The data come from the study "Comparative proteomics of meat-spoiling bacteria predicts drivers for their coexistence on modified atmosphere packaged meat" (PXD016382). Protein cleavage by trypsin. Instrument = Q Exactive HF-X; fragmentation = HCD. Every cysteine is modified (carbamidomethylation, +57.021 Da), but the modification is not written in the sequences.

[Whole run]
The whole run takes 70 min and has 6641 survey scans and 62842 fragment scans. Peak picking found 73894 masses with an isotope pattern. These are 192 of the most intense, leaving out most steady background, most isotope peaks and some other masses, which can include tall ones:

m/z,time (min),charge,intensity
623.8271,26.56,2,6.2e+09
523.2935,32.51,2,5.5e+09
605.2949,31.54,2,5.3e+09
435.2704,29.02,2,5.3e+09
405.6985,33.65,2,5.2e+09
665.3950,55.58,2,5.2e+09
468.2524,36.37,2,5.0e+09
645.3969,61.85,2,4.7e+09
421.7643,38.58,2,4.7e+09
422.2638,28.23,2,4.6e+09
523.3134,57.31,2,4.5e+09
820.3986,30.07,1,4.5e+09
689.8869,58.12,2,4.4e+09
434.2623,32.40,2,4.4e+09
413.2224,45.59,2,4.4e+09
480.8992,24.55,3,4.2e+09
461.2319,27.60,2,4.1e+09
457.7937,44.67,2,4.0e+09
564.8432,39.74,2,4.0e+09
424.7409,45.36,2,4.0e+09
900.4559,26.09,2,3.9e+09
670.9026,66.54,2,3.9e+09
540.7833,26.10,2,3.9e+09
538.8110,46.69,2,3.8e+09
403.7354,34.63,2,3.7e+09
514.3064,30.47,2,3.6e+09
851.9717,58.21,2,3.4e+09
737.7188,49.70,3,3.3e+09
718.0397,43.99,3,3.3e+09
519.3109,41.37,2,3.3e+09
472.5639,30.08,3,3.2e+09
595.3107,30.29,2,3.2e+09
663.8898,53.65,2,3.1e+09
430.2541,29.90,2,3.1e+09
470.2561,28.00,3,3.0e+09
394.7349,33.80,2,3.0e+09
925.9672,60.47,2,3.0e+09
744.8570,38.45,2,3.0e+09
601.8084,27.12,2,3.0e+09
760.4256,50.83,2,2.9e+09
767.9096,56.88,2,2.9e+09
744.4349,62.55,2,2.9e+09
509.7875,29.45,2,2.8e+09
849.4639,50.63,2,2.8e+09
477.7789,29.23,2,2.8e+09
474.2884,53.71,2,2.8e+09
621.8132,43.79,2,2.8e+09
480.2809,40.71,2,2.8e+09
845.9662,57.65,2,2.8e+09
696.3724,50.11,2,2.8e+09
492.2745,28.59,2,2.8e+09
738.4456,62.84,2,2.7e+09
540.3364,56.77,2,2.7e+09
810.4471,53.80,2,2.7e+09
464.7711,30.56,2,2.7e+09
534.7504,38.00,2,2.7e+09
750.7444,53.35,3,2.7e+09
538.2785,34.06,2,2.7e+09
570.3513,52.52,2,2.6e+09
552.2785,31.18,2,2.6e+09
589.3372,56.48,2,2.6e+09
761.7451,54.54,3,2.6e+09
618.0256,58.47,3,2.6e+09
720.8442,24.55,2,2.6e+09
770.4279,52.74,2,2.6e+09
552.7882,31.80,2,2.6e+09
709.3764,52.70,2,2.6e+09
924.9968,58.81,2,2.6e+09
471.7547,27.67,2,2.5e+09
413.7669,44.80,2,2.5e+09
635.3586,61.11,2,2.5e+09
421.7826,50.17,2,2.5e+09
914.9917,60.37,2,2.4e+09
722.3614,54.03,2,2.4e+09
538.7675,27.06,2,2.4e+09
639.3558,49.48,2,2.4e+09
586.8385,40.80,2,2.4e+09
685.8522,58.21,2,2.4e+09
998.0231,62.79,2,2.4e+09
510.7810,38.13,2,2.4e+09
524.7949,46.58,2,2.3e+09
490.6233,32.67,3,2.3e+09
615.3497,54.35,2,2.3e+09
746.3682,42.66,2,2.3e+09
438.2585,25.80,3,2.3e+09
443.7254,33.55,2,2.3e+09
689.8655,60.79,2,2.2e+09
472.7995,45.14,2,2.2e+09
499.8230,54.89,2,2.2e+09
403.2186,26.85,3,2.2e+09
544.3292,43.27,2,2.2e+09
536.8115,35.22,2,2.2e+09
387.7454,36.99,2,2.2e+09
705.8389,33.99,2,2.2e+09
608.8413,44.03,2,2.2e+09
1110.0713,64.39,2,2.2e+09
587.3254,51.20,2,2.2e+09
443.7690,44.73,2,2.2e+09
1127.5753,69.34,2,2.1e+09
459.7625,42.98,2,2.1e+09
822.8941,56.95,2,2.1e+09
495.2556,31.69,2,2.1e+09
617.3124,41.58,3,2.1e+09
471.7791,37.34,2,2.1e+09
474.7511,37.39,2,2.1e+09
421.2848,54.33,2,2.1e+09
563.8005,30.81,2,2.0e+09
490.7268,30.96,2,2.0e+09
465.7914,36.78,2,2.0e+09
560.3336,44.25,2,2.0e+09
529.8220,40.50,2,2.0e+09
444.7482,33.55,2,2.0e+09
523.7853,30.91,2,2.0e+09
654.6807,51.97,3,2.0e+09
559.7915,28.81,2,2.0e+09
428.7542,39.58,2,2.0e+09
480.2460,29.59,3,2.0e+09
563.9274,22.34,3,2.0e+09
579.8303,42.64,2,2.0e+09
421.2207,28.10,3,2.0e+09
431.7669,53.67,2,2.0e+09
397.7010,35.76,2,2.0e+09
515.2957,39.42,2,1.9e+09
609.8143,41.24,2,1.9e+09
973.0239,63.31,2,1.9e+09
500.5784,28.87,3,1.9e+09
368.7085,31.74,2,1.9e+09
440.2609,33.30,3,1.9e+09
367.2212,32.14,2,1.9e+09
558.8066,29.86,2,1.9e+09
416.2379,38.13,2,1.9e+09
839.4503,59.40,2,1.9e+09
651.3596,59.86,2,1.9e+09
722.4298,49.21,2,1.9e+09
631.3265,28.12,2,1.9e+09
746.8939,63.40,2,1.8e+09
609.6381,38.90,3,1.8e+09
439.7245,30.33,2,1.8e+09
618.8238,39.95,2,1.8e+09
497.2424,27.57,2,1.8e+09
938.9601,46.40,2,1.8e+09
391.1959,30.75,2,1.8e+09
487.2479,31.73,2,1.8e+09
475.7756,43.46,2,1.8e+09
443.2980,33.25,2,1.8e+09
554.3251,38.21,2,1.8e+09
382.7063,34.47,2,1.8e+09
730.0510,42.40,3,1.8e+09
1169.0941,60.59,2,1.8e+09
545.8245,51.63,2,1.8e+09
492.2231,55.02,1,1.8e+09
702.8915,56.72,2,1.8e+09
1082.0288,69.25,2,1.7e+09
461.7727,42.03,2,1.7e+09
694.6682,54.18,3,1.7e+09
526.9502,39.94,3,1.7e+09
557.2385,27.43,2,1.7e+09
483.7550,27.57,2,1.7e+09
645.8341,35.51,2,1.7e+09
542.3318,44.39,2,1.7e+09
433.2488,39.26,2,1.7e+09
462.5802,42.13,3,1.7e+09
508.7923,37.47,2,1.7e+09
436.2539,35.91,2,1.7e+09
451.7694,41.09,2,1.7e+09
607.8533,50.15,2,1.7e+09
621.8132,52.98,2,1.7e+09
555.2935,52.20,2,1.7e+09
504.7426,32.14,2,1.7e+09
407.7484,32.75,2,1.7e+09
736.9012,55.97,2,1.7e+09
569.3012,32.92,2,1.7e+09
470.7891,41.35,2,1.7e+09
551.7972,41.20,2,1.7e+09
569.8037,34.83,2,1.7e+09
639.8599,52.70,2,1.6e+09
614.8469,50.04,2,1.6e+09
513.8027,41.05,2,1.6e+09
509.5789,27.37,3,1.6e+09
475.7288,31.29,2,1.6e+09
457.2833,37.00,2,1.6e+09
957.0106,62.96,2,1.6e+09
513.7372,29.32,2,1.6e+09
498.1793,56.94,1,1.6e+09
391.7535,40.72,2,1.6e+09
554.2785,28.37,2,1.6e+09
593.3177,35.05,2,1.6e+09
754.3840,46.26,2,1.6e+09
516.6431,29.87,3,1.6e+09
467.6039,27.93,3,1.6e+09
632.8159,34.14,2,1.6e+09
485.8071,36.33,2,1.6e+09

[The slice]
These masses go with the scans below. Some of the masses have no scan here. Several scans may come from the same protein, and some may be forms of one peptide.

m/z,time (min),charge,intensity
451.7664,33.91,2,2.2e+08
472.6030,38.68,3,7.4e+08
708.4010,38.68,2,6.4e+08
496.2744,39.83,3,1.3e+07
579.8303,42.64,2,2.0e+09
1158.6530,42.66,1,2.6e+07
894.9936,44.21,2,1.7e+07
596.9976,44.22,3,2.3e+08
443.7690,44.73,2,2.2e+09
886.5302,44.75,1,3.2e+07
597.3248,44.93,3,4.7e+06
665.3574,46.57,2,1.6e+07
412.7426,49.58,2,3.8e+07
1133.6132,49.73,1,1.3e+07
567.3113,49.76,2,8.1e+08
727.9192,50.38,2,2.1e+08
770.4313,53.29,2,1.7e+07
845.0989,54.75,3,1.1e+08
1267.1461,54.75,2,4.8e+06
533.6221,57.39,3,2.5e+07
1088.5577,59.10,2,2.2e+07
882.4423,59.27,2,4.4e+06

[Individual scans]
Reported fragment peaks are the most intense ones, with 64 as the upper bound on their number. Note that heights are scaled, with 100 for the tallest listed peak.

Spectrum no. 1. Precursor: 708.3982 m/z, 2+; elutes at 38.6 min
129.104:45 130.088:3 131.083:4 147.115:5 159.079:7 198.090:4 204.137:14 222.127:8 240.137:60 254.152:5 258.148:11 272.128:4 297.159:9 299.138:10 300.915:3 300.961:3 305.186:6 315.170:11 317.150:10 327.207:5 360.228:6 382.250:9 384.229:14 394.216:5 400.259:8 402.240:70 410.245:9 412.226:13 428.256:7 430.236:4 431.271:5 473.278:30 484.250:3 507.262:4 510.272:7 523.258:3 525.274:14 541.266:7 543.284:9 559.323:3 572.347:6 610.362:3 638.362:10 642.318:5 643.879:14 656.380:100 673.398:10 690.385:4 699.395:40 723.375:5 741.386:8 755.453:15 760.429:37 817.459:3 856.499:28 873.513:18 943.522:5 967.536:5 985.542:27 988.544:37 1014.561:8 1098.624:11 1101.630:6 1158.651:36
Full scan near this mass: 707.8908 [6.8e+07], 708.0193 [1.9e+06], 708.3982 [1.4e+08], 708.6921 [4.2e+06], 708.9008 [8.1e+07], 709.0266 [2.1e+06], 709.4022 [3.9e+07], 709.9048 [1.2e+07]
Peptide candidates:
  EKGIDISTVAPTGK - 99%
Annotation:
129.104 45 y1-H2O
130.088 3 y1-NH3
131.083 4 unknown
147.115 5 y1
159.079 7 unknown
198.090 4 unknown
204.137 14 y2
222.127 8 unknown
240.137 60 b2-H2O
254.152 5 unknown
258.148 11 b2
272.128 4 unknown
297.159 9 b3-H2O
299.138 10 unknown
300.915 3 unknown
300.961 3 unknown
305.186 6 y3
315.170 11 b3
317.150 10 unknown
327.207 5 unknown
360.228 6 unknown
382.250 9 unknown
384.229 14 y4-H2O
394.216 5 unknown
400.259 8 a4
402.240 70 y4
410.245 9 b4-H2O
412.226 13 unknown
428.256 7 b4
430.236 4 unknown
431.271 5 unknown
473.278 30 y5
484.250 3 unknown
507.262 4 unknown
510.272 7 unknown
523.258 3 unknown
525.274 14 b5-H2O
541.266 7 unknown
543.284 9 b5
559.323 3 unknown
572.347 6 y6
610.362 3 unknown
638.362 10 b6-H2O
642.318 5 unknown
643.879 14 y13++
656.380 100 unknown
673.398 10 y7
690.385 4 unknown
699.395 40 prec-H2O++
723.375 5 unknown
741.386 8 unknown
755.453 15 unknown
760.429 37 y8
817.459 3 unknown
856.499 28 unknown
873.513 18 y9
943.522 5 b9
967.536 5 unknown
985.542 27 unknown
988.544 37 y10
1014.561 8 b10
1098.624 11 unknown
1101.630 6 y11
1158.651 36 y12
Looks chimeric with: GTGTLETVPGAAGGVK, charge 2, m/z 707.89; its peaks: 159.079 b2, 317.150 b4, 360.228 y4, 430.236 b5, 559.323 y7, 656.380 y8, 755.453 y9, 856.499 y10, 985.542 y11, 1098.624 y12

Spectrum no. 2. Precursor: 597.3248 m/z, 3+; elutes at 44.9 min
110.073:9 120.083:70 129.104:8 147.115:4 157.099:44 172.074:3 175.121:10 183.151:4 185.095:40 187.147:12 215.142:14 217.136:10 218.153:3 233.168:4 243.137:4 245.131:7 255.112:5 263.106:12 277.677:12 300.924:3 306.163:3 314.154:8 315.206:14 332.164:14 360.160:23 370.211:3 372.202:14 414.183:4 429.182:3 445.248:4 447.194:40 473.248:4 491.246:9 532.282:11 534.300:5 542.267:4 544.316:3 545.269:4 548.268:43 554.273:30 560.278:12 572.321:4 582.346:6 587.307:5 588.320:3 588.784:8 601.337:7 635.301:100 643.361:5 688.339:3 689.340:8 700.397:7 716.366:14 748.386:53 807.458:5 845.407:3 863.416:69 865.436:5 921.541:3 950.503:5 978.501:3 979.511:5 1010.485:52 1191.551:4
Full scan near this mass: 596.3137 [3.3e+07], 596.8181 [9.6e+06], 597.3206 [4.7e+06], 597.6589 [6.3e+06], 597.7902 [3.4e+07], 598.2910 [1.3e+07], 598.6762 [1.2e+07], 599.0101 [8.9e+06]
Peptide candidates:
  ITKEDILNFN[Deamidated]GSAAPAK - 95%
Annotation:
110.073 9 unknown
120.083 70 imm. F
129.104 8 y1-H2O
147.115 4 y1
157.099 44 unknown
172.074 3 unknown
175.121 10 unknown
183.151 4 unknown
185.095 40 unknown
187.147 12 a2
215.142 14 b2
217.136 10 unknown
218.153 3 y2
233.168 4 unknown
243.137 4 unknown
245.131 7 unknown
255.112 5 unknown
263.106 12 unknown
277.677 12 unknown
300.924 3 unknown
306.163 3 unknown
314.154 8 unknown
315.206 14 y3
332.164 14 unknown
360.160 23 unknown
370.211 3 unknown
372.202 14 unknown
414.183 4 unknown
429.182 3 unknown
445.248 4 unknown
447.194 40 unknown
473.248 4 unknown
491.246 9 unknown
532.282 11 unknown
534.300 5 unknown
542.267 4 unknown
544.316 3 y6
545.269 4 unknown
548.268 43 unknown
554.273 30 unknown
560.278 12 unknown
572.321 4 unknown
582.346 6 unknown
587.307 5 b5
588.320 3 unknown
588.784 8 unknown
601.337 7 y7
635.301 100 unknown
643.361 5 unknown
688.339 3 unknown
689.340 8 unknown
700.397 7 b6
716.366 14 y8
748.386 53 unknown
807.458 5 unknown
845.407 3 unknown
863.416 69 unknown
865.436 5 unknown
921.541 3 unknown
950.503 5 unknown
978.501 3 unknown
979.511 5 unknown
1010.485 52 unknown
1191.551 4 unknown

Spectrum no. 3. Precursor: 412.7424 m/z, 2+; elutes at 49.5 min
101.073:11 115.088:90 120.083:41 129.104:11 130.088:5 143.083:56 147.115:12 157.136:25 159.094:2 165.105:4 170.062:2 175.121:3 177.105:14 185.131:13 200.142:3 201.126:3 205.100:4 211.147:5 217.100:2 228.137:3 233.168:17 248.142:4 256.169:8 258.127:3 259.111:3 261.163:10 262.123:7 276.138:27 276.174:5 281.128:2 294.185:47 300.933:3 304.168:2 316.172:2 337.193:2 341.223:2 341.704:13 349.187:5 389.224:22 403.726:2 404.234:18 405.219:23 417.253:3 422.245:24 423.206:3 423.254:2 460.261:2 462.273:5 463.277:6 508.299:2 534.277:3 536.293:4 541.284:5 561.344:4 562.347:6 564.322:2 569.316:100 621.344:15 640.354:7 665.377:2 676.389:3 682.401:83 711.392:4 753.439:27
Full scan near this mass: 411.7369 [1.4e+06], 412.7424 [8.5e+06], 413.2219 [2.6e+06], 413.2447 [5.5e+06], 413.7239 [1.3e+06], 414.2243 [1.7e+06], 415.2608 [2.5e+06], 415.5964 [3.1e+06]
Peptide candidates:
  AALFQFK - 99%
Annotation:
101.073 11 imm. Q
115.088 90 a2
120.083 41 imm. F
129.104 11 y1-H2O
130.088 5 y1-NH3
143.083 56 b2
147.115 12 y1
157.136 25 int. AL-CO
159.094 2 unknown
165.105 4 unknown
170.062 2 unknown
175.121 3 unknown
177.105 14 unknown
185.131 13 int. AL
200.142 3 unknown
201.126 3 unknown
205.100 4 unknown
211.147 5 unknown
217.100 2 unknown
228.137 3 unknown
233.168 17 int. LF-CO
248.142 4 int. FQ-CO
256.169 8 b3
258.127 3 unknown
259.111 3 unknown
261.163 10 int. LF
262.123 7 unknown
276.138 27 int. FQ
276.174 5 y2-H2O
281.128 2 unknown
294.185 47 y2
300.933 3 unknown
304.168 2 unknown
316.172 2 unknown
337.193 2 unknown
341.223 2 unknown
341.704 13 y5++
349.187 5 unknown
389.224 22 int. LFQ
403.726 2 unknown
404.234 18 y3-H2O
405.219 23 y3-NH3
417.253 3 unknown
422.245 24 y3
423.206 3 int. FQF
423.254 2 unknown
460.261 2 int. ALFQ
462.273 5 unknown
463.277 6 unknown
508.299 2 unknown
534.277 3 unknown
536.293 4 int. LFQF
541.284 5 unknown
561.344 4 unknown
562.347 6 unknown
564.322 2 unknown
569.316 100 y4
621.344 15 unknown
640.354 7 unknown
665.377 2 y5-NH3
676.389 3 unknown
682.401 83 y5
711.392 4 unknown
753.439 27 y6

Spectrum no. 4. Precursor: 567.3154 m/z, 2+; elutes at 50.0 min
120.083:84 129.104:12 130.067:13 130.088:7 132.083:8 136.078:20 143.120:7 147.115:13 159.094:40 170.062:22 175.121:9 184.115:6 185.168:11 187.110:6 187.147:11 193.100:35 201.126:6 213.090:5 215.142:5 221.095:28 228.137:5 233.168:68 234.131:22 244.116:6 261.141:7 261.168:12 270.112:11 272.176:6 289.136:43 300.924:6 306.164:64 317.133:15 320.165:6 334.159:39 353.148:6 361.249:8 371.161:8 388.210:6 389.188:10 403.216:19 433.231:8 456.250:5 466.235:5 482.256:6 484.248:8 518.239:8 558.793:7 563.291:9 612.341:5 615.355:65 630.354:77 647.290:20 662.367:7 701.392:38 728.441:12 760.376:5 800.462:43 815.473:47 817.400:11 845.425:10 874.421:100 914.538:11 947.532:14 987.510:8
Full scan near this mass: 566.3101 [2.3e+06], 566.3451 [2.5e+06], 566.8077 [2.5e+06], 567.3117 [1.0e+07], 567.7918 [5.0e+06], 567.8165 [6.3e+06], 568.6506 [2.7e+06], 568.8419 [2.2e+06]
Peptide candidates:
  WFVAPGDTIK - 90%
Annotation:
120.083 84 imm. F
129.104 12 y1-H2O
130.067 13 unknown
130.088 7 y1-NH3
132.083 8 unknown
136.078 20 unknown
143.120 7 unknown
147.115 13 y1
159.094 40 imm. W
170.062 22 unknown
175.121 9 unknown
184.115 6 unknown
185.168 11 unknown
187.110 6 unknown
187.147 11 int. TI-CO
193.100 35 unknown
201.126 6 unknown
213.090 5 unknown
215.142 5 int. TI
221.095 28 unknown
228.137 5 unknown
233.168 68 unknown
234.131 22 unknown
244.116 6 unknown
261.141 7 unknown
261.168 12 unknown
270.112 11 int. PGD
272.176 6 unknown
289.136 43 unknown
300.924 6 unknown
306.164 64 a2
317.133 15 unknown
320.165 6 unknown
334.159 39 b2
353.148 6 unknown
361.249 8 y3
371.161 8 int. PGDT
388.210 6 unknown
389.188 10 unknown
403.216 19 unknown
433.231 8 b3
456.250 5 unknown
466.235 5 unknown
482.256 6 unknown
484.248 8 int. PGDTI
518.239 8 unknown
558.793 7 prec-NH3++
563.291 9 unknown
612.341 5 y6-H2O
615.355 65 unknown
630.354 77 y6
647.290 20 unknown
662.367 7 unknown
701.392 38 y7
728.441 12 unknown
760.376 5 unknown
800.462 43 y8
815.473 47 unknown
817.400 11 unknown
845.425 10 unknown
874.421 100 b8
914.538 11 unknown
947.532 14 y9
987.510 8 b9
Looks chimeric with: FLGGIEDMPR, charge 2, m/z 567.79; its peaks: 175.121 y1, 272.176 y2, 403.216 y3, 647.290 y5, 760.376 y6, 817.400 y7

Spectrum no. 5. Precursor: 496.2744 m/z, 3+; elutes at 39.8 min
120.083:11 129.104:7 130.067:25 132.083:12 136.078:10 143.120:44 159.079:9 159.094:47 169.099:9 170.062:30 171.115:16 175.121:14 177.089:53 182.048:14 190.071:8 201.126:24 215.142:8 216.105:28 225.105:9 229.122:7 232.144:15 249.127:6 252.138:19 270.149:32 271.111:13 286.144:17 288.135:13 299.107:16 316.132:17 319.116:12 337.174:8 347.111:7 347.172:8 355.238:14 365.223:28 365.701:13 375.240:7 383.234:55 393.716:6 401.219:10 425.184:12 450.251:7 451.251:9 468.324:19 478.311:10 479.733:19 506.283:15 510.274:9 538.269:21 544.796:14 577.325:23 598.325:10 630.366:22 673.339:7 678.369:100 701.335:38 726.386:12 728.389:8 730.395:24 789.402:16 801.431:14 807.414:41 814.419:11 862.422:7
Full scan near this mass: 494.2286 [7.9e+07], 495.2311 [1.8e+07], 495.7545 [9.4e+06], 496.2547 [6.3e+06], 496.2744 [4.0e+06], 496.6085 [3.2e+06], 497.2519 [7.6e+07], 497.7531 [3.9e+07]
Peptide candidates:
  GIDISTVAPTGKN[Deamidated]GR - 99%
Annotation:
120.083 11 unknown
129.104 7 unknown
130.067 25 unknown
132.083 12 unknown
136.078 10 unknown
143.120 44 a2
159.079 9 unknown
159.094 47 unknown
169.099 9 unknown
170.062 30 unknown
171.115 16 b2
175.121 14 y1
177.089 53 unknown
182.048 14 unknown
190.071 8 unknown
201.126 24 unknown
215.142 8 unknown
216.105 28 unknown
225.105 9 unknown
229.122 7 unknown
232.144 15 y2
249.127 6 unknown
252.138 19 unknown
270.149 32 unknown
271.111 13 unknown
286.144 17 b3
288.135 13 unknown
299.107 16 unknown
316.132 17 unknown
319.116 12 unknown
337.174 8 unknown
347.111 7 unknown
347.172 8 y3
355.238 14 unknown
365.223 28 unknown
365.701 13 y7++
375.240 7 unknown
383.234 55 unknown
393.716 6 unknown
401.219 10 y8++
425.184 12 unknown
450.251 7 unknown
451.251 9 unknown
468.324 19 unknown
478.311 10 unknown
479.733 19 unknown
506.283 15 unknown
510.274 9 unknown
538.269 21 unknown
544.796 14 y11++
577.325 23 unknown
598.325 10 unknown
630.366 22 unknown
673.339 7 unknown
678.369 100 unknown
701.335 38 unknown
726.386 12 unknown
728.389 8 unknown
730.395 24 y7
789.402 16 unknown
801.431 14 y8
807.414 41 unknown
814.419 11 unknown
862.422 7 unknown

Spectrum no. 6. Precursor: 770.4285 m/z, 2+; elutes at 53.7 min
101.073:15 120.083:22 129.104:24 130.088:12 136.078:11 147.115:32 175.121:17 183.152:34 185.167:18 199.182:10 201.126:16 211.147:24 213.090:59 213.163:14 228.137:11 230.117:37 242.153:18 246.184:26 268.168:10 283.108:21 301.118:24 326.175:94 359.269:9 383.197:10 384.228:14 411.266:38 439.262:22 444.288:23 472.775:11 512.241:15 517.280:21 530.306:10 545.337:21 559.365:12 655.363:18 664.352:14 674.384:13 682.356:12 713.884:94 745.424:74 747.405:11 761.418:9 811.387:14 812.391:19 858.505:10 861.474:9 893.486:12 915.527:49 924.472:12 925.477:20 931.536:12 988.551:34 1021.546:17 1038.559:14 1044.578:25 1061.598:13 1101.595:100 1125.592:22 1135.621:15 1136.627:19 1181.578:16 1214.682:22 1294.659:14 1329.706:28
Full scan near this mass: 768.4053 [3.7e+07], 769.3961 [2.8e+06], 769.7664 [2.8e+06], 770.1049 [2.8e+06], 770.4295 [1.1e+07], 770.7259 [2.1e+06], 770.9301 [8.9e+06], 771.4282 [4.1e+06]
Peptide candidates:
  LPDIGEGIAEGEIVK - 99%
Annotation:
101.073 15 unknown
120.083 22 unknown
129.104 24 y1-H2O
130.088 12 y1-NH3
136.078 11 unknown
147.115 32 y1
175.121 17 unknown
183.152 34 a2
185.167 18 int. IV-CO
199.182 10 unknown
201.126 16 unknown
211.147 24 b2
213.090 59 int. PD
213.163 14 int. IV
228.137 11 unknown
230.117 37 unknown
242.153 18 int. GIA
246.184 26 y2
268.168 10 unknown
283.108 21 unknown
301.118 24 unknown
326.175 94 b3
359.269 9 y3
383.197 10 int. PDIG
384.228 14 unknown
411.266 38 a4
439.262 22 b4
444.288 23 unknown
472.775 11 unknown
512.241 15 int. PDIGE
517.280 21 unknown
530.306 10 unknown
545.337 21 y5
559.365 12 unknown
655.363 18 unknown
664.352 14 unknown
674.384 13 y6
682.356 12 b7
713.884 94 y14++
745.424 74 y7
747.405 11 unknown
761.418 9 prec-H2O++
811.387 14 unknown
812.391 19 unknown
858.505 10 y8
861.474 9 unknown
893.486 12 unknown
915.527 49 y9
924.472 12 unknown
925.477 20 unknown
931.536 12 unknown
988.551 34 unknown
1021.546 17 unknown
1038.559 14 unknown
1044.578 25 y10
1061.598 13 unknown
1101.595 100 y11
1125.592 22 unknown
1135.621 15 unknown
1136.627 19 unknown
1181.578 16 b12
1214.682 22 y12
1294.659 14 b13
1329.706 28 y13

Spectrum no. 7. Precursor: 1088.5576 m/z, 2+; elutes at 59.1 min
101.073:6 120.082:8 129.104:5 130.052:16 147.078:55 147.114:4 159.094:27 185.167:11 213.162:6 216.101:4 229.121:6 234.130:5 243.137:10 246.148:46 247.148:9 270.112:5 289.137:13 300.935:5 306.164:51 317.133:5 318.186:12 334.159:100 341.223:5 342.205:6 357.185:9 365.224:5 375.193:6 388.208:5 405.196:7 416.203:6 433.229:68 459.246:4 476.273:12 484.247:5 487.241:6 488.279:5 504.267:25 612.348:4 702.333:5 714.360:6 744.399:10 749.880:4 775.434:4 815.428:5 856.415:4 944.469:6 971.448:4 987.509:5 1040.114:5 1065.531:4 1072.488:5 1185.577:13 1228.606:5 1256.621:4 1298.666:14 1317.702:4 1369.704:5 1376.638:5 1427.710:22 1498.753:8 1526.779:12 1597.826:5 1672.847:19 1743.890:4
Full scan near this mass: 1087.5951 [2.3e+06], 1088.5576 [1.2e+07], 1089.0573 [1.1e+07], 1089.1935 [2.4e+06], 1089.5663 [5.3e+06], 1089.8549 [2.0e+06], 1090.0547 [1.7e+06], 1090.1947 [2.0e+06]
Against scan 4, this peptide measures about 1042.48 Da heavier. Shared peaks include that scan's b2, b3 and b9. Moved by the same mass: scan 4's y6 to 1672.847 (y15 here), y7 to 1743.890 (y16 here).
Peptide candidates:
  WFVAPGDTIKEDDTLLEVQ - 90%
Annotation:
101.073 6 imm. Q
120.082 8 imm. F
129.104 5 unknown
130.052 16 y1-NH3
147.078 55 y1
147.114 4 unknown
159.094 27 imm. W
185.167 11 unknown
213.162 6 unknown
216.101 4 unknown
229.121 6 y2-NH3
234.130 5 unknown
243.137 10 int. LE
246.148 46 y2
247.148 9 int. FV
270.112 5 int. PGD
289.137 13 unknown
300.935 5 unknown
306.164 51 a2
317.133 5 unknown
318.186 12 int. FVA
334.159 100 b2
341.223 5 unknown
342.205 6 int. LEV
357.185 9 y3-H2O
365.224 5 unknown
375.193 6 y3
388.208 5 unknown
405.196 7 unknown
416.203 6 unknown
433.229 68 b3
459.246 4 unknown
476.273 12 a4
484.247 5 int. PGDTI
487.241 6 unknown
488.279 5 y4
504.267 25 b4
612.348 4 int. PGDTIK
702.333 5 unknown
714.360 6 unknown
744.399 10 unknown
749.880 4 unknown
775.434 4 unknown
815.428 5 unknown
856.415 4 b8-H2O
944.469 6 unknown
971.448 4 unknown
987.509 5 b9
1040.114 5 unknown
1065.531 4 unknown
1072.488 5 unknown
1185.577 13 unknown
1228.606 5 unknown
1256.621 4 unknown
1298.666 14 unknown
1317.702 4 unknown
1369.704 5 unknown
1376.638 5 unknown
1427.710 22 unknown
1498.753 8 unknown
1526.779 12 unknown
1597.826 5 unknown
1672.847 19 y15
1743.890 4 y16

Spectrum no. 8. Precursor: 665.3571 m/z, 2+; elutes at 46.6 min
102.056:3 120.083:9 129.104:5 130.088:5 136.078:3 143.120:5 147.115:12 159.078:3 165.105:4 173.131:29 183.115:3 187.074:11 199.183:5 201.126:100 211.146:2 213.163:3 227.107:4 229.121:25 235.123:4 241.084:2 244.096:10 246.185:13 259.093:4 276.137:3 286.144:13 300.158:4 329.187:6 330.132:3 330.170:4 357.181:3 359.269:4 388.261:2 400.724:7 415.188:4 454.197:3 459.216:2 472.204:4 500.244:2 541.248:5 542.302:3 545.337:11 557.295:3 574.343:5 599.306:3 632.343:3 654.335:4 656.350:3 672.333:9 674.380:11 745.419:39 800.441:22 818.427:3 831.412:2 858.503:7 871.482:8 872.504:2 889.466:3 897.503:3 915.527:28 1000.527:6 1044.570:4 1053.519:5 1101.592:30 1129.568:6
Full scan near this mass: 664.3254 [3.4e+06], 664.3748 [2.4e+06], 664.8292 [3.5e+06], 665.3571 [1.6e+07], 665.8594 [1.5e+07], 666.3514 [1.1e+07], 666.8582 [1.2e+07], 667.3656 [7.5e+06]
Against scan 6, the neutral mass is about 210.14 Da lighter. The peaks in common include scan 6's y3, y5, y6, y7, y8, y9, y10 and y11. Moved by the same mass: scan 6's b4 to 229.121 (b2 here).
Peptide candidates:
  DIGEGIAEGEIVK - 99%
Annotation:
102.056 3 imm. E
120.083 9 unknown
129.104 5 y1-H2O
130.088 5 y1-NH3
136.078 3 unknown
143.120 5 unknown
147.115 12 y1
159.078 3 int. GE-CO
165.105 4 unknown
173.131 29 unknown
183.115 3 unknown
187.074 11 int. GE
199.183 5 unknown
201.126 100 a2
211.146 2 unknown
213.163 3 int. IV
227.107 4 unknown
229.121 25 b2
235.123 4 unknown
241.084 2 unknown
244.096 10 int. GEG
246.185 13 y2
259.093 4 unknown
276.137 3 unknown
286.144 13 b3
300.158 4 int. IGE
329.187 6 unknown
330.132 3 unknown
330.170 4 unknown
357.181 3 int. IGEG
359.269 4 y3
388.261 2 unknown
400.724 7 unknown
415.188 4 b4
454.197 3 b5-H2O
459.216 2 unknown
472.204 4 unknown
500.244 2 unknown
541.248 5 unknown
542.302 3 unknown
545.337 11 y5
557.295 3 unknown
574.343 5 unknown
599.306 3 unknown
632.343 3 unknown
654.335 4 unknown
656.350 3 prec-H2O++
672.333 9 unknown
674.380 11 y6
745.419 39 y7
800.441 22 unknown
818.427 3 unknown
831.412 2 unknown
858.503 7 y8
871.482 8 unknown
872.504 2 unknown
889.466 3 unknown
897.503 3 unknown
915.527 28 y9
1000.527 6 unknown
1044.570 4 y10
1053.519 5 unknown
1101.592 30 y11
1129.568 6 unknown

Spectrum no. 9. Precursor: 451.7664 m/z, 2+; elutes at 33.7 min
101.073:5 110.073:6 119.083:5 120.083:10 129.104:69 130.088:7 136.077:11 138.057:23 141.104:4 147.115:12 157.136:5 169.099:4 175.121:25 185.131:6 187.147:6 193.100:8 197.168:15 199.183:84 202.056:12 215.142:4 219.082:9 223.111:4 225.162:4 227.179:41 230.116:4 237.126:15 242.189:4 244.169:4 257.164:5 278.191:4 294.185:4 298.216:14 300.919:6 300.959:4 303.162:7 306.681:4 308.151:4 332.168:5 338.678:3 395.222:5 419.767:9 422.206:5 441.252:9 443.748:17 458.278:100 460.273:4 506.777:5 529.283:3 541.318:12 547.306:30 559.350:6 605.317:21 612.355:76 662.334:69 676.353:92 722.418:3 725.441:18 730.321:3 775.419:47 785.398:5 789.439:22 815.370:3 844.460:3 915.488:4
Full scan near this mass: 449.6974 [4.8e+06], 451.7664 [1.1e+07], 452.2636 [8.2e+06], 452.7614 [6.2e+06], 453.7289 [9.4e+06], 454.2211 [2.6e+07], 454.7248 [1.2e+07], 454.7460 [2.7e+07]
Peptide candidates:
  ILAM[Oxidation]PSVR - 99%
Annotation:
101.073 5 unknown
110.073 6 unknown
119.083 5 unknown
120.083 10 unknown
129.104 69 unknown
130.088 7 unknown
136.077 11 unknown
138.057 23 unknown
141.104 4 unknown
147.115 12 unknown
157.136 5 int. LA-CO
169.099 4 unknown
175.121 25 y1
185.131 6 int. LA
187.147 6 unknown
193.100 8 unknown
197.168 15 unknown
199.183 84 a2
202.056 12 unknown
215.142 4 unknown
219.082 9 int. AM[Oxidation]
223.111 4 unknown
225.162 4 unknown
227.179 41 b2
230.116 4 unknown
237.126 15 unknown
242.189 4 unknown
244.169 4 unknown
257.164 5 y2-NH3
278.191 4 unknown
294.185 4 unknown
298.216 14 b3
300.919 6 unknown
300.959 4 unknown
303.162 7 y5++
306.681 4 y6-CH4SO++
308.151 4 unknown
332.168 5 int. LAM[Oxidation]
338.678 3 y6++
395.222 5 y7++
419.767 9 prec-CH4SO++
422.206 5 unknown
441.252 9 y4-NH3
443.748 17 unknown
458.278 100 y4
460.273 4 unknown
506.777 5 unknown
529.283 3 unknown
541.318 12 y5-CH4SO
547.306 30 unknown
559.350 6 unknown
605.317 21 y5
612.355 76 y6-CH4SO
662.334 69 unknown
676.353 92 y6
722.418 3 unknown
725.441 18 y7-CH4SO
730.321 3 unknown
775.419 47 unknown
785.398 5 unknown
789.439 22 y7
815.370 3 unknown
844.460 3 unknown
915.488 4 unknown

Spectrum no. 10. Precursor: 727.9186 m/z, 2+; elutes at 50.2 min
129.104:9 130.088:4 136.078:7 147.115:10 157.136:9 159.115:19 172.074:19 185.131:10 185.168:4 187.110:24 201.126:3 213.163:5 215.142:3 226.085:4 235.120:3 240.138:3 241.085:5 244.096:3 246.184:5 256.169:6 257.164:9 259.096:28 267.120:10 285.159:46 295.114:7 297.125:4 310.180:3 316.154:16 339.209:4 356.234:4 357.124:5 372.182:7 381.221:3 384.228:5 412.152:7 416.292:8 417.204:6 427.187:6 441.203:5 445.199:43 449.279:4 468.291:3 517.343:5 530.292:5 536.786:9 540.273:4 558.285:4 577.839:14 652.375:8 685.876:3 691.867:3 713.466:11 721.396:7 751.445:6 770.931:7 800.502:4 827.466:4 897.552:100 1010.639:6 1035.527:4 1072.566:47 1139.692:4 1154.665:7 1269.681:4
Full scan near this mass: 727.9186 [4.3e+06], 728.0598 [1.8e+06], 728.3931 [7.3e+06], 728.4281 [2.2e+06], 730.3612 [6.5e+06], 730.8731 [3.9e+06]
Peptide candidates:
  SVEEIPSPVTGIVK - 99%
Annotation:
129.104 9 y1-H2O
130.088 4 y1-NH3
136.078 7 unknown
147.115 10 y1
157.136 9 unknown
159.115 19 a2
172.074 19 unknown
185.131 10 unknown
185.168 4 int. IV-CO
187.110 24 b2
201.126 3 int. VT
213.163 5 int. IV
215.142 3 unknown
226.085 4 unknown
235.120 3 unknown
240.138 3 unknown
241.085 5 int. EE-H2O
244.096 3 unknown
246.184 5 y2
256.169 6 unknown
257.164 9 unknown
259.096 28 int. EE
267.120 10 unknown
285.159 46 unknown
295.114 7 unknown
297.125 4 unknown
310.180 3 unknown
316.154 16 b3
339.209 4 unknown
356.234 4 unknown
357.124 5 unknown
372.182 7 int. EEI
381.221 3 int. PSPV
384.228 5 unknown
412.152 7 unknown
416.292 8 y4
417.204 6 a4
427.187 6 b4-H2O
441.203 5 unknown
445.199 43 b4
449.279 4 y9++
468.291 3 int. PVTGI
517.343 5 y5
530.292 5 a5
536.786 9 unknown
540.273 4 b5-H2O
558.285 4 b5
577.839 14 unknown
652.375 8 unknown
685.876 3 unknown
691.867 3 unknown
713.466 11 y7
721.396 7 unknown
751.445 6 unknown
770.931 7 unknown
800.502 4 y8
827.466 4 unknown
897.552 100 y9
1010.639 6 y10
1035.527 4 unknown
1072.566 47 unknown
1139.692 4 y11
1154.665 7 unknown
1269.681 4 unknown

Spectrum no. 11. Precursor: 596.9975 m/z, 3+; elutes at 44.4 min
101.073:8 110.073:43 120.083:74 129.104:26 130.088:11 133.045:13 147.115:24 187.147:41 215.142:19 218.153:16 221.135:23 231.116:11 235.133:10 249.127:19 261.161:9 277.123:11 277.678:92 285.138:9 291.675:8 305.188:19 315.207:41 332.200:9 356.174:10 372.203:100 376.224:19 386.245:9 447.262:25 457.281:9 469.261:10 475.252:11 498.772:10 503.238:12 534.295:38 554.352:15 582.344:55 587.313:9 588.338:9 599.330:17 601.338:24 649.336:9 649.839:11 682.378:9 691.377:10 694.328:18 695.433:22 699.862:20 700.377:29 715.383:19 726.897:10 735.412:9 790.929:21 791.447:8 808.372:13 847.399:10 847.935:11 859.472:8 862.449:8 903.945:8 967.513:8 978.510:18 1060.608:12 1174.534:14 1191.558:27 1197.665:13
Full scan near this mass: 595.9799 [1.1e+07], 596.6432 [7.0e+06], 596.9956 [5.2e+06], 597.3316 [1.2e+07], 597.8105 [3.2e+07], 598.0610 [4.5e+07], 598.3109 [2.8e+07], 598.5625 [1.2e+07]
Against scan 2, the neutral mass is about 0.98 Da lighter. Recurring here: scan 2's b2, b5, y1, y2, y3 and y7. Moved by the same mass: scan 2's y8 to 715.383.
Peptide candidates:
  ITKEDILNFNGSAAPAK - 99%
Annotation:
101.073 8 unknown
110.073 43 unknown
120.083 74 imm. F
129.104 26 y1-H2O
130.088 11 y1-NH3
133.045 13 unknown
147.115 24 y1
187.147 41 a2
215.142 19 b2
218.153 16 y2
221.135 23 unknown
231.116 11 unknown
235.133 10 unknown
249.127 19 unknown
261.161 9 unknown
277.123 11 unknown
277.678 92 unknown
285.138 9 unknown
291.675 8 unknown
305.188 19 unknown
315.207 41 y3
332.200 9 unknown
356.174 10 unknown
372.203 100 unknown
376.224 19 unknown
386.245 9 y4
447.262 25 unknown
457.281 9 y5
469.261 10 unknown
475.252 11 unknown
498.772 10 unknown
503.238 12 unknown
534.295 38 unknown
554.352 15 unknown
582.344 55 unknown
587.313 9 b5
588.338 9 unknown
599.330 17 unknown
601.338 24 y7
649.336 9 unknown
649.839 11 unknown
682.378 9 unknown
691.377 10 unknown
694.328 18 unknown
695.433 22 unknown
699.862 20 unknown
700.377 29 unknown
715.383 19 y8
726.897 10 unknown
735.412 9 unknown
790.929 21 unknown
791.447 8 unknown
808.372 13 unknown
847.399 10 unknown
847.935 11 unknown
859.472 8 unknown
862.449 8 y9
903.945 8 unknown
967.513 8 unknown
978.510 18 unknown
1060.608 12 unknown
1174.534 14 unknown
1191.558 27 unknown
1197.665 13 unknown
Looks chimeric with: TRNPIIFAFHPSAQNCSAASAK, charge 4, m/z 597.81; its peaks: 305.188 y3, 372.203 b3, 376.224 y4, 447.262 y5, 469.261 b4, 534.295 y6, 582.344 b5, 694.328 y7, 695.433 b6, 808.372 y8, 1060.608 b9, 1191.558 y12, 1197.665 b10

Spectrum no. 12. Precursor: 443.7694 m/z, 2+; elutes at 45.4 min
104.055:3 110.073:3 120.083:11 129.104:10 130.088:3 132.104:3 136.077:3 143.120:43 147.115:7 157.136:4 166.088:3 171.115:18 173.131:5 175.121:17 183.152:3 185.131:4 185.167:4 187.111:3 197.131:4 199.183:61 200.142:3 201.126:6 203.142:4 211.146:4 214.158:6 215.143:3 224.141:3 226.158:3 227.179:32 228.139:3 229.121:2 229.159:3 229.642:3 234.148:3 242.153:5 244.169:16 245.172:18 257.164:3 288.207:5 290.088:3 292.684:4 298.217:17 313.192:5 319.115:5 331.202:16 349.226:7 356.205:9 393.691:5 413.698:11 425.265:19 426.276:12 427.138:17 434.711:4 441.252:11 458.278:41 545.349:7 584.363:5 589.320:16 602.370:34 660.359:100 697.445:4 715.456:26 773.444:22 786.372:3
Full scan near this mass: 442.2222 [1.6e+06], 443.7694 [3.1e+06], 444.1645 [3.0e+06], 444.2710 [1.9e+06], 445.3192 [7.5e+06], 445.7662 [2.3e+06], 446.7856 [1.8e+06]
Compared with scan 9, the neutral mass is about 15.99 Da lighter. Shared peaks include scan 9's b2, b3, y1 and y4. Moved by the same mass: that scan's y5 to 589.320, y6 to 660.359, y7 to 773.444.
Peptide candidates:
  ILAMPSVR - 95%
Annotation:
104.055 3 imm. M
110.073 3 unknown
120.083 11 unknown
129.104 10 unknown
130.088 3 unknown
132.104 3 unknown
136.077 3 unknown
143.120 43 unknown
147.115 7 unknown
157.136 4 int. LA-CO
166.088 3 unknown
171.115 18 unknown
173.131 5 unknown
175.121 17 y1
183.152 3 unknown
185.131 4 int. LA
185.167 4 unknown
187.111 3 int. SV
197.131 4 unknown
199.183 61 a2
200.142 3 unknown
201.126 6 unknown
203.142 4 unknown
211.146 4 unknown
214.158 6 unknown
215.143 3 unknown
224.141 3 unknown
226.158 3 unknown
227.179 32 b2
228.139 3 unknown
229.121 2 unknown
229.159 3 unknown
229.642 3 y4++
234.148 3 unknown
242.153 5 unknown
244.169 16 unknown
245.172 18 unknown
257.164 3 y2-NH3
288.207 5 unknown
290.088 3 unknown
292.684 4 unknown
298.217 17 b3
313.192 5 unknown
319.115 5 unknown
331.202 16 unknown
349.226 7 unknown
356.205 9 unknown
393.691 5 unknown
413.698 11 unknown
425.265 19 unknown
426.276 12 unknown
427.138 17 unknown
434.711 4 unknown
441.252 11 y4-NH3
458.278 41 y4
545.349 7 unknown
584.363 5 unknown
589.320 16 y5
602.370 34 unknown
660.359 100 y6
697.445 4 unknown
715.456 26 unknown
773.444 22 y7
786.372 3 unknown

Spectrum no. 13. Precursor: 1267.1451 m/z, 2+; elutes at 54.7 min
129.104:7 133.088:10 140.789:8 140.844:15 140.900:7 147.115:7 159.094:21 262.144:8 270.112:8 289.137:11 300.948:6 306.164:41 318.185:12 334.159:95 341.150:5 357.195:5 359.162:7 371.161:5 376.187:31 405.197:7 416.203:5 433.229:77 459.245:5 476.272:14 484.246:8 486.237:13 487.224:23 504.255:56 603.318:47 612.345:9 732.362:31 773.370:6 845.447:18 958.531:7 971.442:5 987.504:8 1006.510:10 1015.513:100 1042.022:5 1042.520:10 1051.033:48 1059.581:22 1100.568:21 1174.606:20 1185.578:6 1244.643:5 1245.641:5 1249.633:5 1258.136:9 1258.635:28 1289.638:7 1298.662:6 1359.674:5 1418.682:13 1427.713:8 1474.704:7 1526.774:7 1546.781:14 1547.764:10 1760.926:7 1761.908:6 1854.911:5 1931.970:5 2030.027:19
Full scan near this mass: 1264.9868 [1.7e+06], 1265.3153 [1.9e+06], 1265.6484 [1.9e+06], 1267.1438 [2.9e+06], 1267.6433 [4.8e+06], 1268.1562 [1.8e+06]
Relative to scan 7, the neutral mass is about 357.17 Da heavier. The peaks in common include scan 7's b2, b3 and b9. Moved by the same mass: scan 7's y2 to 603.318 (y5 here), y3 to 732.362 (y6 here), y4 to 845.447 (y7 here).
Peptide candidates:
  WFVAPGDTIKEDDTLLEVQNDK - 99%
Annotation:
129.104 7 y1-H2O
133.088 10 unknown
140.789 8 unknown
140.844 15 unknown
140.900 7 unknown
147.115 7 y1
159.094 21 imm. W
262.144 8 y2
270.112 8 int. PGD
289.137 11 unknown
300.948 6 unknown
306.164 41 a2
318.185 12 int. FVA
334.159 95 b2
341.150 5 int. APGD
357.195 5 unknown
359.162 7 y3-NH3
371.161 5 int. PGDT
376.187 31 y3
405.197 7 unknown
416.203 5 unknown
433.229 77 b3
459.245 5 unknown
476.272 14 unknown
484.246 8 int. PGDTI
486.237 13 y4-H2O
487.224 23 y4-NH3
504.255 56 unknown
603.318 47 y5
612.345 9 int. PGDTIK
732.362 31 y6
773.370 6 b7
845.447 18 y7
958.531 7 y8
971.442 5 unknown
987.504 8 b9
1006.510 10 b18-H2O++
1015.513 100 b18++
1042.022 5 y19-H2O++
1042.520 10 y19-NH3++
1051.033 48 y19++
1059.581 22 y9
1100.568 21 y20++
1174.606 20 y10
1185.578 6 b21-NH3++
1244.643 5 b11
1245.641 5 b11 isotope
1249.633 5 unknown
1258.136 9 prec-H2O++
1258.635 28 prec-NH3++
1289.638 7 y11
1298.662 6 unknown
1359.674 5 b12
1418.682 13 y12
1427.713 8 unknown
1474.704 7 b13
1526.774 7 unknown
1546.781 14 y13
1547.764 10 unknown
1760.926 7 y15
1761.908 6 unknown
1854.911 5 unknown
1931.970 5 unknown
2030.027 19 b18

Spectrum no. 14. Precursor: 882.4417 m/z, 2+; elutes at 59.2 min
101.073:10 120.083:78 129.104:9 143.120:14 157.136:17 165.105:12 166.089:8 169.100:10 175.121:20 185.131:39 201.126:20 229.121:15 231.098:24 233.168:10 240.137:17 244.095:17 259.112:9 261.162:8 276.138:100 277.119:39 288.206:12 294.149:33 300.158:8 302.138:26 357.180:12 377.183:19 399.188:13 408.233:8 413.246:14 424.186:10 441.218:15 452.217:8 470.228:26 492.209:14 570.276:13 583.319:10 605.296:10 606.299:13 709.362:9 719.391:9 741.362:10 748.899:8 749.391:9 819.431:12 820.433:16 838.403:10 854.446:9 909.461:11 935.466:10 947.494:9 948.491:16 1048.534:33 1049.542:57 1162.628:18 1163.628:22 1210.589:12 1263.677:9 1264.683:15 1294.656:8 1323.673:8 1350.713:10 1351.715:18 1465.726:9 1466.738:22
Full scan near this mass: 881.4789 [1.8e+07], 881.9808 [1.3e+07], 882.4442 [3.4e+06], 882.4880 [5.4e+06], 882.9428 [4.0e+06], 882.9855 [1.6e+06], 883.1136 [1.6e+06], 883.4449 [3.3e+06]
Peptide candidates:
  TEAPAPAATSGNAALFQF - 99%
Annotation:
101.073 10 imm. Q
120.083 78 imm. F
129.104 9 unknown
143.120 14 unknown
157.136 17 unknown
165.105 12 unknown
166.089 8 y1
169.100 10 unknown
175.121 20 unknown
185.131 39 unknown
201.126 20 unknown
229.121 15 unknown
231.098 24 b2
233.168 10 unknown
240.137 17 int. APA
244.095 17 unknown
259.112 9 unknown
261.162 8 unknown
276.138 100 y2-H2O
277.119 39 y2-NH3
288.206 12 unknown
294.149 33 y2
300.158 8 unknown
302.138 26 b3
357.180 12 unknown
377.183 19 unknown
399.188 13 b4
408.233 8 unknown
413.246 14 unknown
424.186 10 y3-NH3
441.218 15 y3
452.217 8 b5-H2O
470.228 26 b5
492.209 14 unknown
570.276 13 unknown
583.319 10 unknown
605.296 10 unknown
606.299 13 unknown
709.362 9 b8
719.391 9 unknown
741.362 10 unknown
748.899 8 unknown
749.391 9 unknown
819.431 12 unknown
820.433 16 unknown
838.403 10 unknown
854.446 9 unknown
909.461 11 unknown
935.466 10 unknown
947.494 9 unknown
948.491 16 unknown
1048.534 33 unknown
1049.542 57 unknown
1162.628 18 unknown
1163.628 22 unknown
1210.589 12 b14
1263.677 9 unknown
1264.683 15 unknown
1294.656 8 y13
1323.673 8 b15
1350.713 10 unknown
1351.715 18 unknown
1465.726 9 unknown
1466.738 22 unknown

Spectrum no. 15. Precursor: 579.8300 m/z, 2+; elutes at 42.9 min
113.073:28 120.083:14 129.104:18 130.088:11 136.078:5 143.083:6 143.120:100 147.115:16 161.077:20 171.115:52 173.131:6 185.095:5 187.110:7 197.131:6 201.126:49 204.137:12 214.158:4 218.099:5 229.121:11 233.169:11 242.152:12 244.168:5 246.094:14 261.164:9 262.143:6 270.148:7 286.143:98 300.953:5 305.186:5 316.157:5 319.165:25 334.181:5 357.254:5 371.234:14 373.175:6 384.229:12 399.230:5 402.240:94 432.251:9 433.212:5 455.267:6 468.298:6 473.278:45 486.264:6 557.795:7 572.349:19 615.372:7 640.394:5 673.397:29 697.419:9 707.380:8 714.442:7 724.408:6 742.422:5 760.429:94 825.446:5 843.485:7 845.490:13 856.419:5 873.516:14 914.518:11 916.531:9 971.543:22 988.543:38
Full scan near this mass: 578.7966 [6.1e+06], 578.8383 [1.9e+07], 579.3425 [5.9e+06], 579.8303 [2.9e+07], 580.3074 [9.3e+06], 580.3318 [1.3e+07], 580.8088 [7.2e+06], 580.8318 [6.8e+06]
Compared with scan 1, this peptide measures about 257.14 Da lighter. The peaks in common include that scan's y3, y4, y5, y6, y7, y8, y9 and y10. Moved by the same mass: that scan's b4 to 171.115 (b2 here), b5 to 286.143 (b3 here).
Peptide candidates:
  GIDISTVAPTGK - 99%
Annotation:
113.073 28 unknown
120.083 14 unknown
129.104 18 y1-H2O
130.088 11 y1-NH3
136.078 5 unknown
143.083 6 unknown
143.120 100 a2
147.115 16 y1
161.077 20 unknown
171.115 52 b2
173.131 6 int. IS-CO
185.095 5 unknown
187.110 7 y2-NH3
197.131 6 unknown
201.126 49 int. IS
204.137 12 y2
214.158 4 unknown
218.099 5 unknown
229.121 11 int. ID
233.169 11 unknown
242.152 12 unknown
244.168 5 unknown
246.094 14 unknown
261.164 9 unknown
262.143 6 unknown
270.148 7 int. APT
286.143 98 b3
300.953 5 unknown
305.186 5 y3
316.157 5 int. DIS
319.165 25 unknown
334.181 5 unknown
357.254 5 unknown
371.234 14 a4
373.175 6 unknown
384.229 12 y4-H2O
399.230 5 b4
402.240 94 y4
432.251 9 unknown
433.212 5 unknown
455.267 6 y5-H2O
468.298 6 unknown
473.278 45 y5
486.264 6 b5
557.795 7 unknown
572.349 19 y6
615.372 7 unknown
640.394 5 unknown
673.397 29 y7
697.419 9 unknown
707.380 8 unknown
714.442 7 unknown
724.408 6 unknown
742.422 5 y8-H2O
760.429 94 y8
825.446 5 unknown
843.485 7 unknown
845.490 13 unknown
856.419 5 unknown
873.516 14 y9
914.518 11 unknown
916.531 9 unknown
971.543 22 unknown
988.543 38 y10
Looks chimeric with: AAVAFGPGQPLK, charge 2, m/z 578.34; its peaks: 143.083 b2, 242.152 b3, 357.254 y3, 843.485 y8, 914.518 y9

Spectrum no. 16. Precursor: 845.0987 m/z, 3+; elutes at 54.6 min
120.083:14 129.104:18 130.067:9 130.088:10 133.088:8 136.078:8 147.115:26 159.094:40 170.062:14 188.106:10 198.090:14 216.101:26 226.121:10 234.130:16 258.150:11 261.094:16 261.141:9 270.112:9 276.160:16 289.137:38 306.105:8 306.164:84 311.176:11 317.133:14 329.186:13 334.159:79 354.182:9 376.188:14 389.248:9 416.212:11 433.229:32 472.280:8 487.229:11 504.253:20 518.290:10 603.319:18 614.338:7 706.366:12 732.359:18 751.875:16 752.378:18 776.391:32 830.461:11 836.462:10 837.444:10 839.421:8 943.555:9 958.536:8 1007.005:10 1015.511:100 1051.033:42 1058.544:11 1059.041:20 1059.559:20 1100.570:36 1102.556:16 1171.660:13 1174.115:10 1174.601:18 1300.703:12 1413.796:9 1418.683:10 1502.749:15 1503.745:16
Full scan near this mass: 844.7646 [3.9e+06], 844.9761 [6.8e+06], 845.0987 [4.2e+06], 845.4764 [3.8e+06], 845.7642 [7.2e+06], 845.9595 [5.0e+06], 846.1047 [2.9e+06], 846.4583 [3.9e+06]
The same neutral mass as scan 13, at another charge and at about the same time. The peaks in common include that scan's y3, y5, y6, y8, y10, y12, y19++ and y20++.
Peptide candidates:
  WFVAPGDTIKEDDTLLEVQNDK - 99%
Annotation:
120.083 14 imm. F
129.104 18 y1-H2O
130.067 9 unknown
130.088 10 y1-NH3
133.088 8 unknown
136.078 8 unknown
147.115 26 y1
159.094 40 imm. W
170.062 14 unknown
188.106 10 unknown
198.090 14 unknown
216.101 26 unknown
226.121 10 int. APG
234.130 16 unknown
258.150 11 int. KE
261.094 16 unknown
261.141 9 unknown
270.112 9 int. PGD
276.160 16 unknown
289.137 38 unknown
306.105 8 unknown
306.164 84 a2
311.176 11 unknown
317.133 14 unknown
329.186 13 unknown
334.159 79 b2
354.182 9 unknown
376.188 14 y3
389.248 9 unknown
416.212 11 unknown
433.229 32 b3
472.280 8 int. TIKE
487.229 11 unknown
504.253 20 y4
518.290 10 unknown
603.319 18 y5
614.338 7 unknown
706.366 12 unknown
732.359 18 y6
751.875 16 unknown
752.378 18 unknown
776.391 32 unknown
830.461 11 unknown
836.462 10 unknown
837.444 10 unknown
839.421 8 prec-NH3+++
943.555 9 unknown
958.536 8 y8
1007.005 10 b18-NH3++
1015.511 100 b18++
1051.033 42 y19++
1058.544 11 unknown
1059.041 20 unknown
1059.559 20 unknown
1100.570 36 y20++
1102.556 16 unknown
1171.660 13 unknown
1174.115 10 y21++
1174.601 18 y10
1300.703 12 unknown
1413.796 9 unknown
1418.683 10 y12
1502.749 15 unknown
1503.745 16 unknown

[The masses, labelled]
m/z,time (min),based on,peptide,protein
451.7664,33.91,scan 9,ILAM[Oxidation]PSVR,Dihydrolipoamide acetyltransferase component of pyruvate dehydrogenase complex (A0AAW9K7Y3)
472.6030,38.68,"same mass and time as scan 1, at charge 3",EKGIDISTVAPTGK,Dihydrolipoamide acetyltransferase component of pyruvate dehydrogenase complex (A0AAW9K7Y3)
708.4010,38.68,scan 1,EKGIDISTVAPTGK,Dihydrolipoamide acetyltransferase component of pyruvate dehydrogenase complex (A0AAW9K7Y3)
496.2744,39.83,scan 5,GIDISTVAPTGKN[Deamidated]GR,Dihydrolipoamide acetyltransferase component of pyruvate dehydrogenase complex (A0AAW9K7Y3)
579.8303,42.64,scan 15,GIDISTVAPTGK,Dihydrolipoamide acetyltransferase component of pyruvate dehydrogenase complex (A0AAW9K7Y3)
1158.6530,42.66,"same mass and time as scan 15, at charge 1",GIDISTVAPTGK,Dihydrolipoamide acetyltransferase component of pyruvate dehydrogenase complex (A0AAW9K7Y3)
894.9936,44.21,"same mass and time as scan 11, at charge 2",ITKEDILNFNGSAAPAK,Dihydrolipoamide acetyltransferase component of pyruvate dehydrogenase complex (A0AAW9K7Y3)
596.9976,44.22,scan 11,ITKEDILNFNGSAAPAK,Dihydrolipoamide acetyltransferase component of pyruvate dehydrogenase complex (A0AAW9K7Y3)
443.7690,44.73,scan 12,ILAMPSVR,Dihydrolipoamide acetyltransferase component of pyruvate dehydrogenase complex (A0AAW9K7Y3)
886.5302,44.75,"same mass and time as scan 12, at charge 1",ILAMPSVR,Dihydrolipoamide acetyltransferase component of pyruvate dehydrogenase complex (A0AAW9K7Y3)
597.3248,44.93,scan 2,ITKEDILNFN[Deamidated]GSAAPAK,Dihydrolipoamide acetyltransferase component of pyruvate dehydrogenase complex (A0AAW9K7Y3)
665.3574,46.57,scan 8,DIGEGIAEGEIVK,Dihydrolipoamide acetyltransferase component of pyruvate dehydrogenase complex (A0AAW9K7Y3)
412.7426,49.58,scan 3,AALFQFK,Dihydrolipoamide acetyltransferase component of pyruvate dehydrogenase complex (A0AAW9K7Y3)
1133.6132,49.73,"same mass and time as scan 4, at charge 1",WFVAPGDTIK,Dihydrolipoamide acetyltransferase component of pyruvate dehydrogenase complex (A0AAW9K7Y3)
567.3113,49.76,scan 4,WFVAPGDTIK,Dihydrolipoamide acetyltransferase component of pyruvate dehydrogenase complex (A0AAW9K7Y3)
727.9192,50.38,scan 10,SVEEIPSPVTGIVK,Dihydrolipoamide acetyltransferase component of pyruvate dehydrogenase complex (A0AAW9K7Y3)
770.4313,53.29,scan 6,LPDIGEGIAEGEIVK,Dihydrolipoamide acetyltransferase component of pyruvate dehydrogenase complex (A0AAW9K7Y3)
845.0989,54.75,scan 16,WFVAPGDTIKEDDTLLEVQNDK,Dihydrolipoamide acetyltransferase component of pyruvate dehydrogenase complex (A0AAW9K7Y3)
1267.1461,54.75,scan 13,WFVAPGDTIKEDDTLLEVQNDK,Dihydrolipoamide acetyltransferase component of pyruvate dehydrogenase complex (A0AAW9K7Y3)
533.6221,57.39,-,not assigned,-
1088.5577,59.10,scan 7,WFVAPGDTIKEDDTLLEVQ,Dihydrolipoamide acetyltransferase component of pyruvate dehydrogenase complex (A0AAW9K7Y3)
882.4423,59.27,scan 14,TEAPAPAATSGNAALFQF,Dihydrolipoamide acetyltransferase component of pyruvate dehydrogenase complex (A0AAW9K7Y3)

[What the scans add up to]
- Scans 1, 2, 3, 4, 5, 6, 7, 8, 9, 10, 11, 12, 13, 14, 15 and 16: 13 peptides of Dihydrolipoamide acetyltransferase component of pyruvate dehydrogenase complex (RAK27_16750, A0AAW9K7Y3). These scans cover residues 94-163, 232-239 and 244-277 of its 542 residues.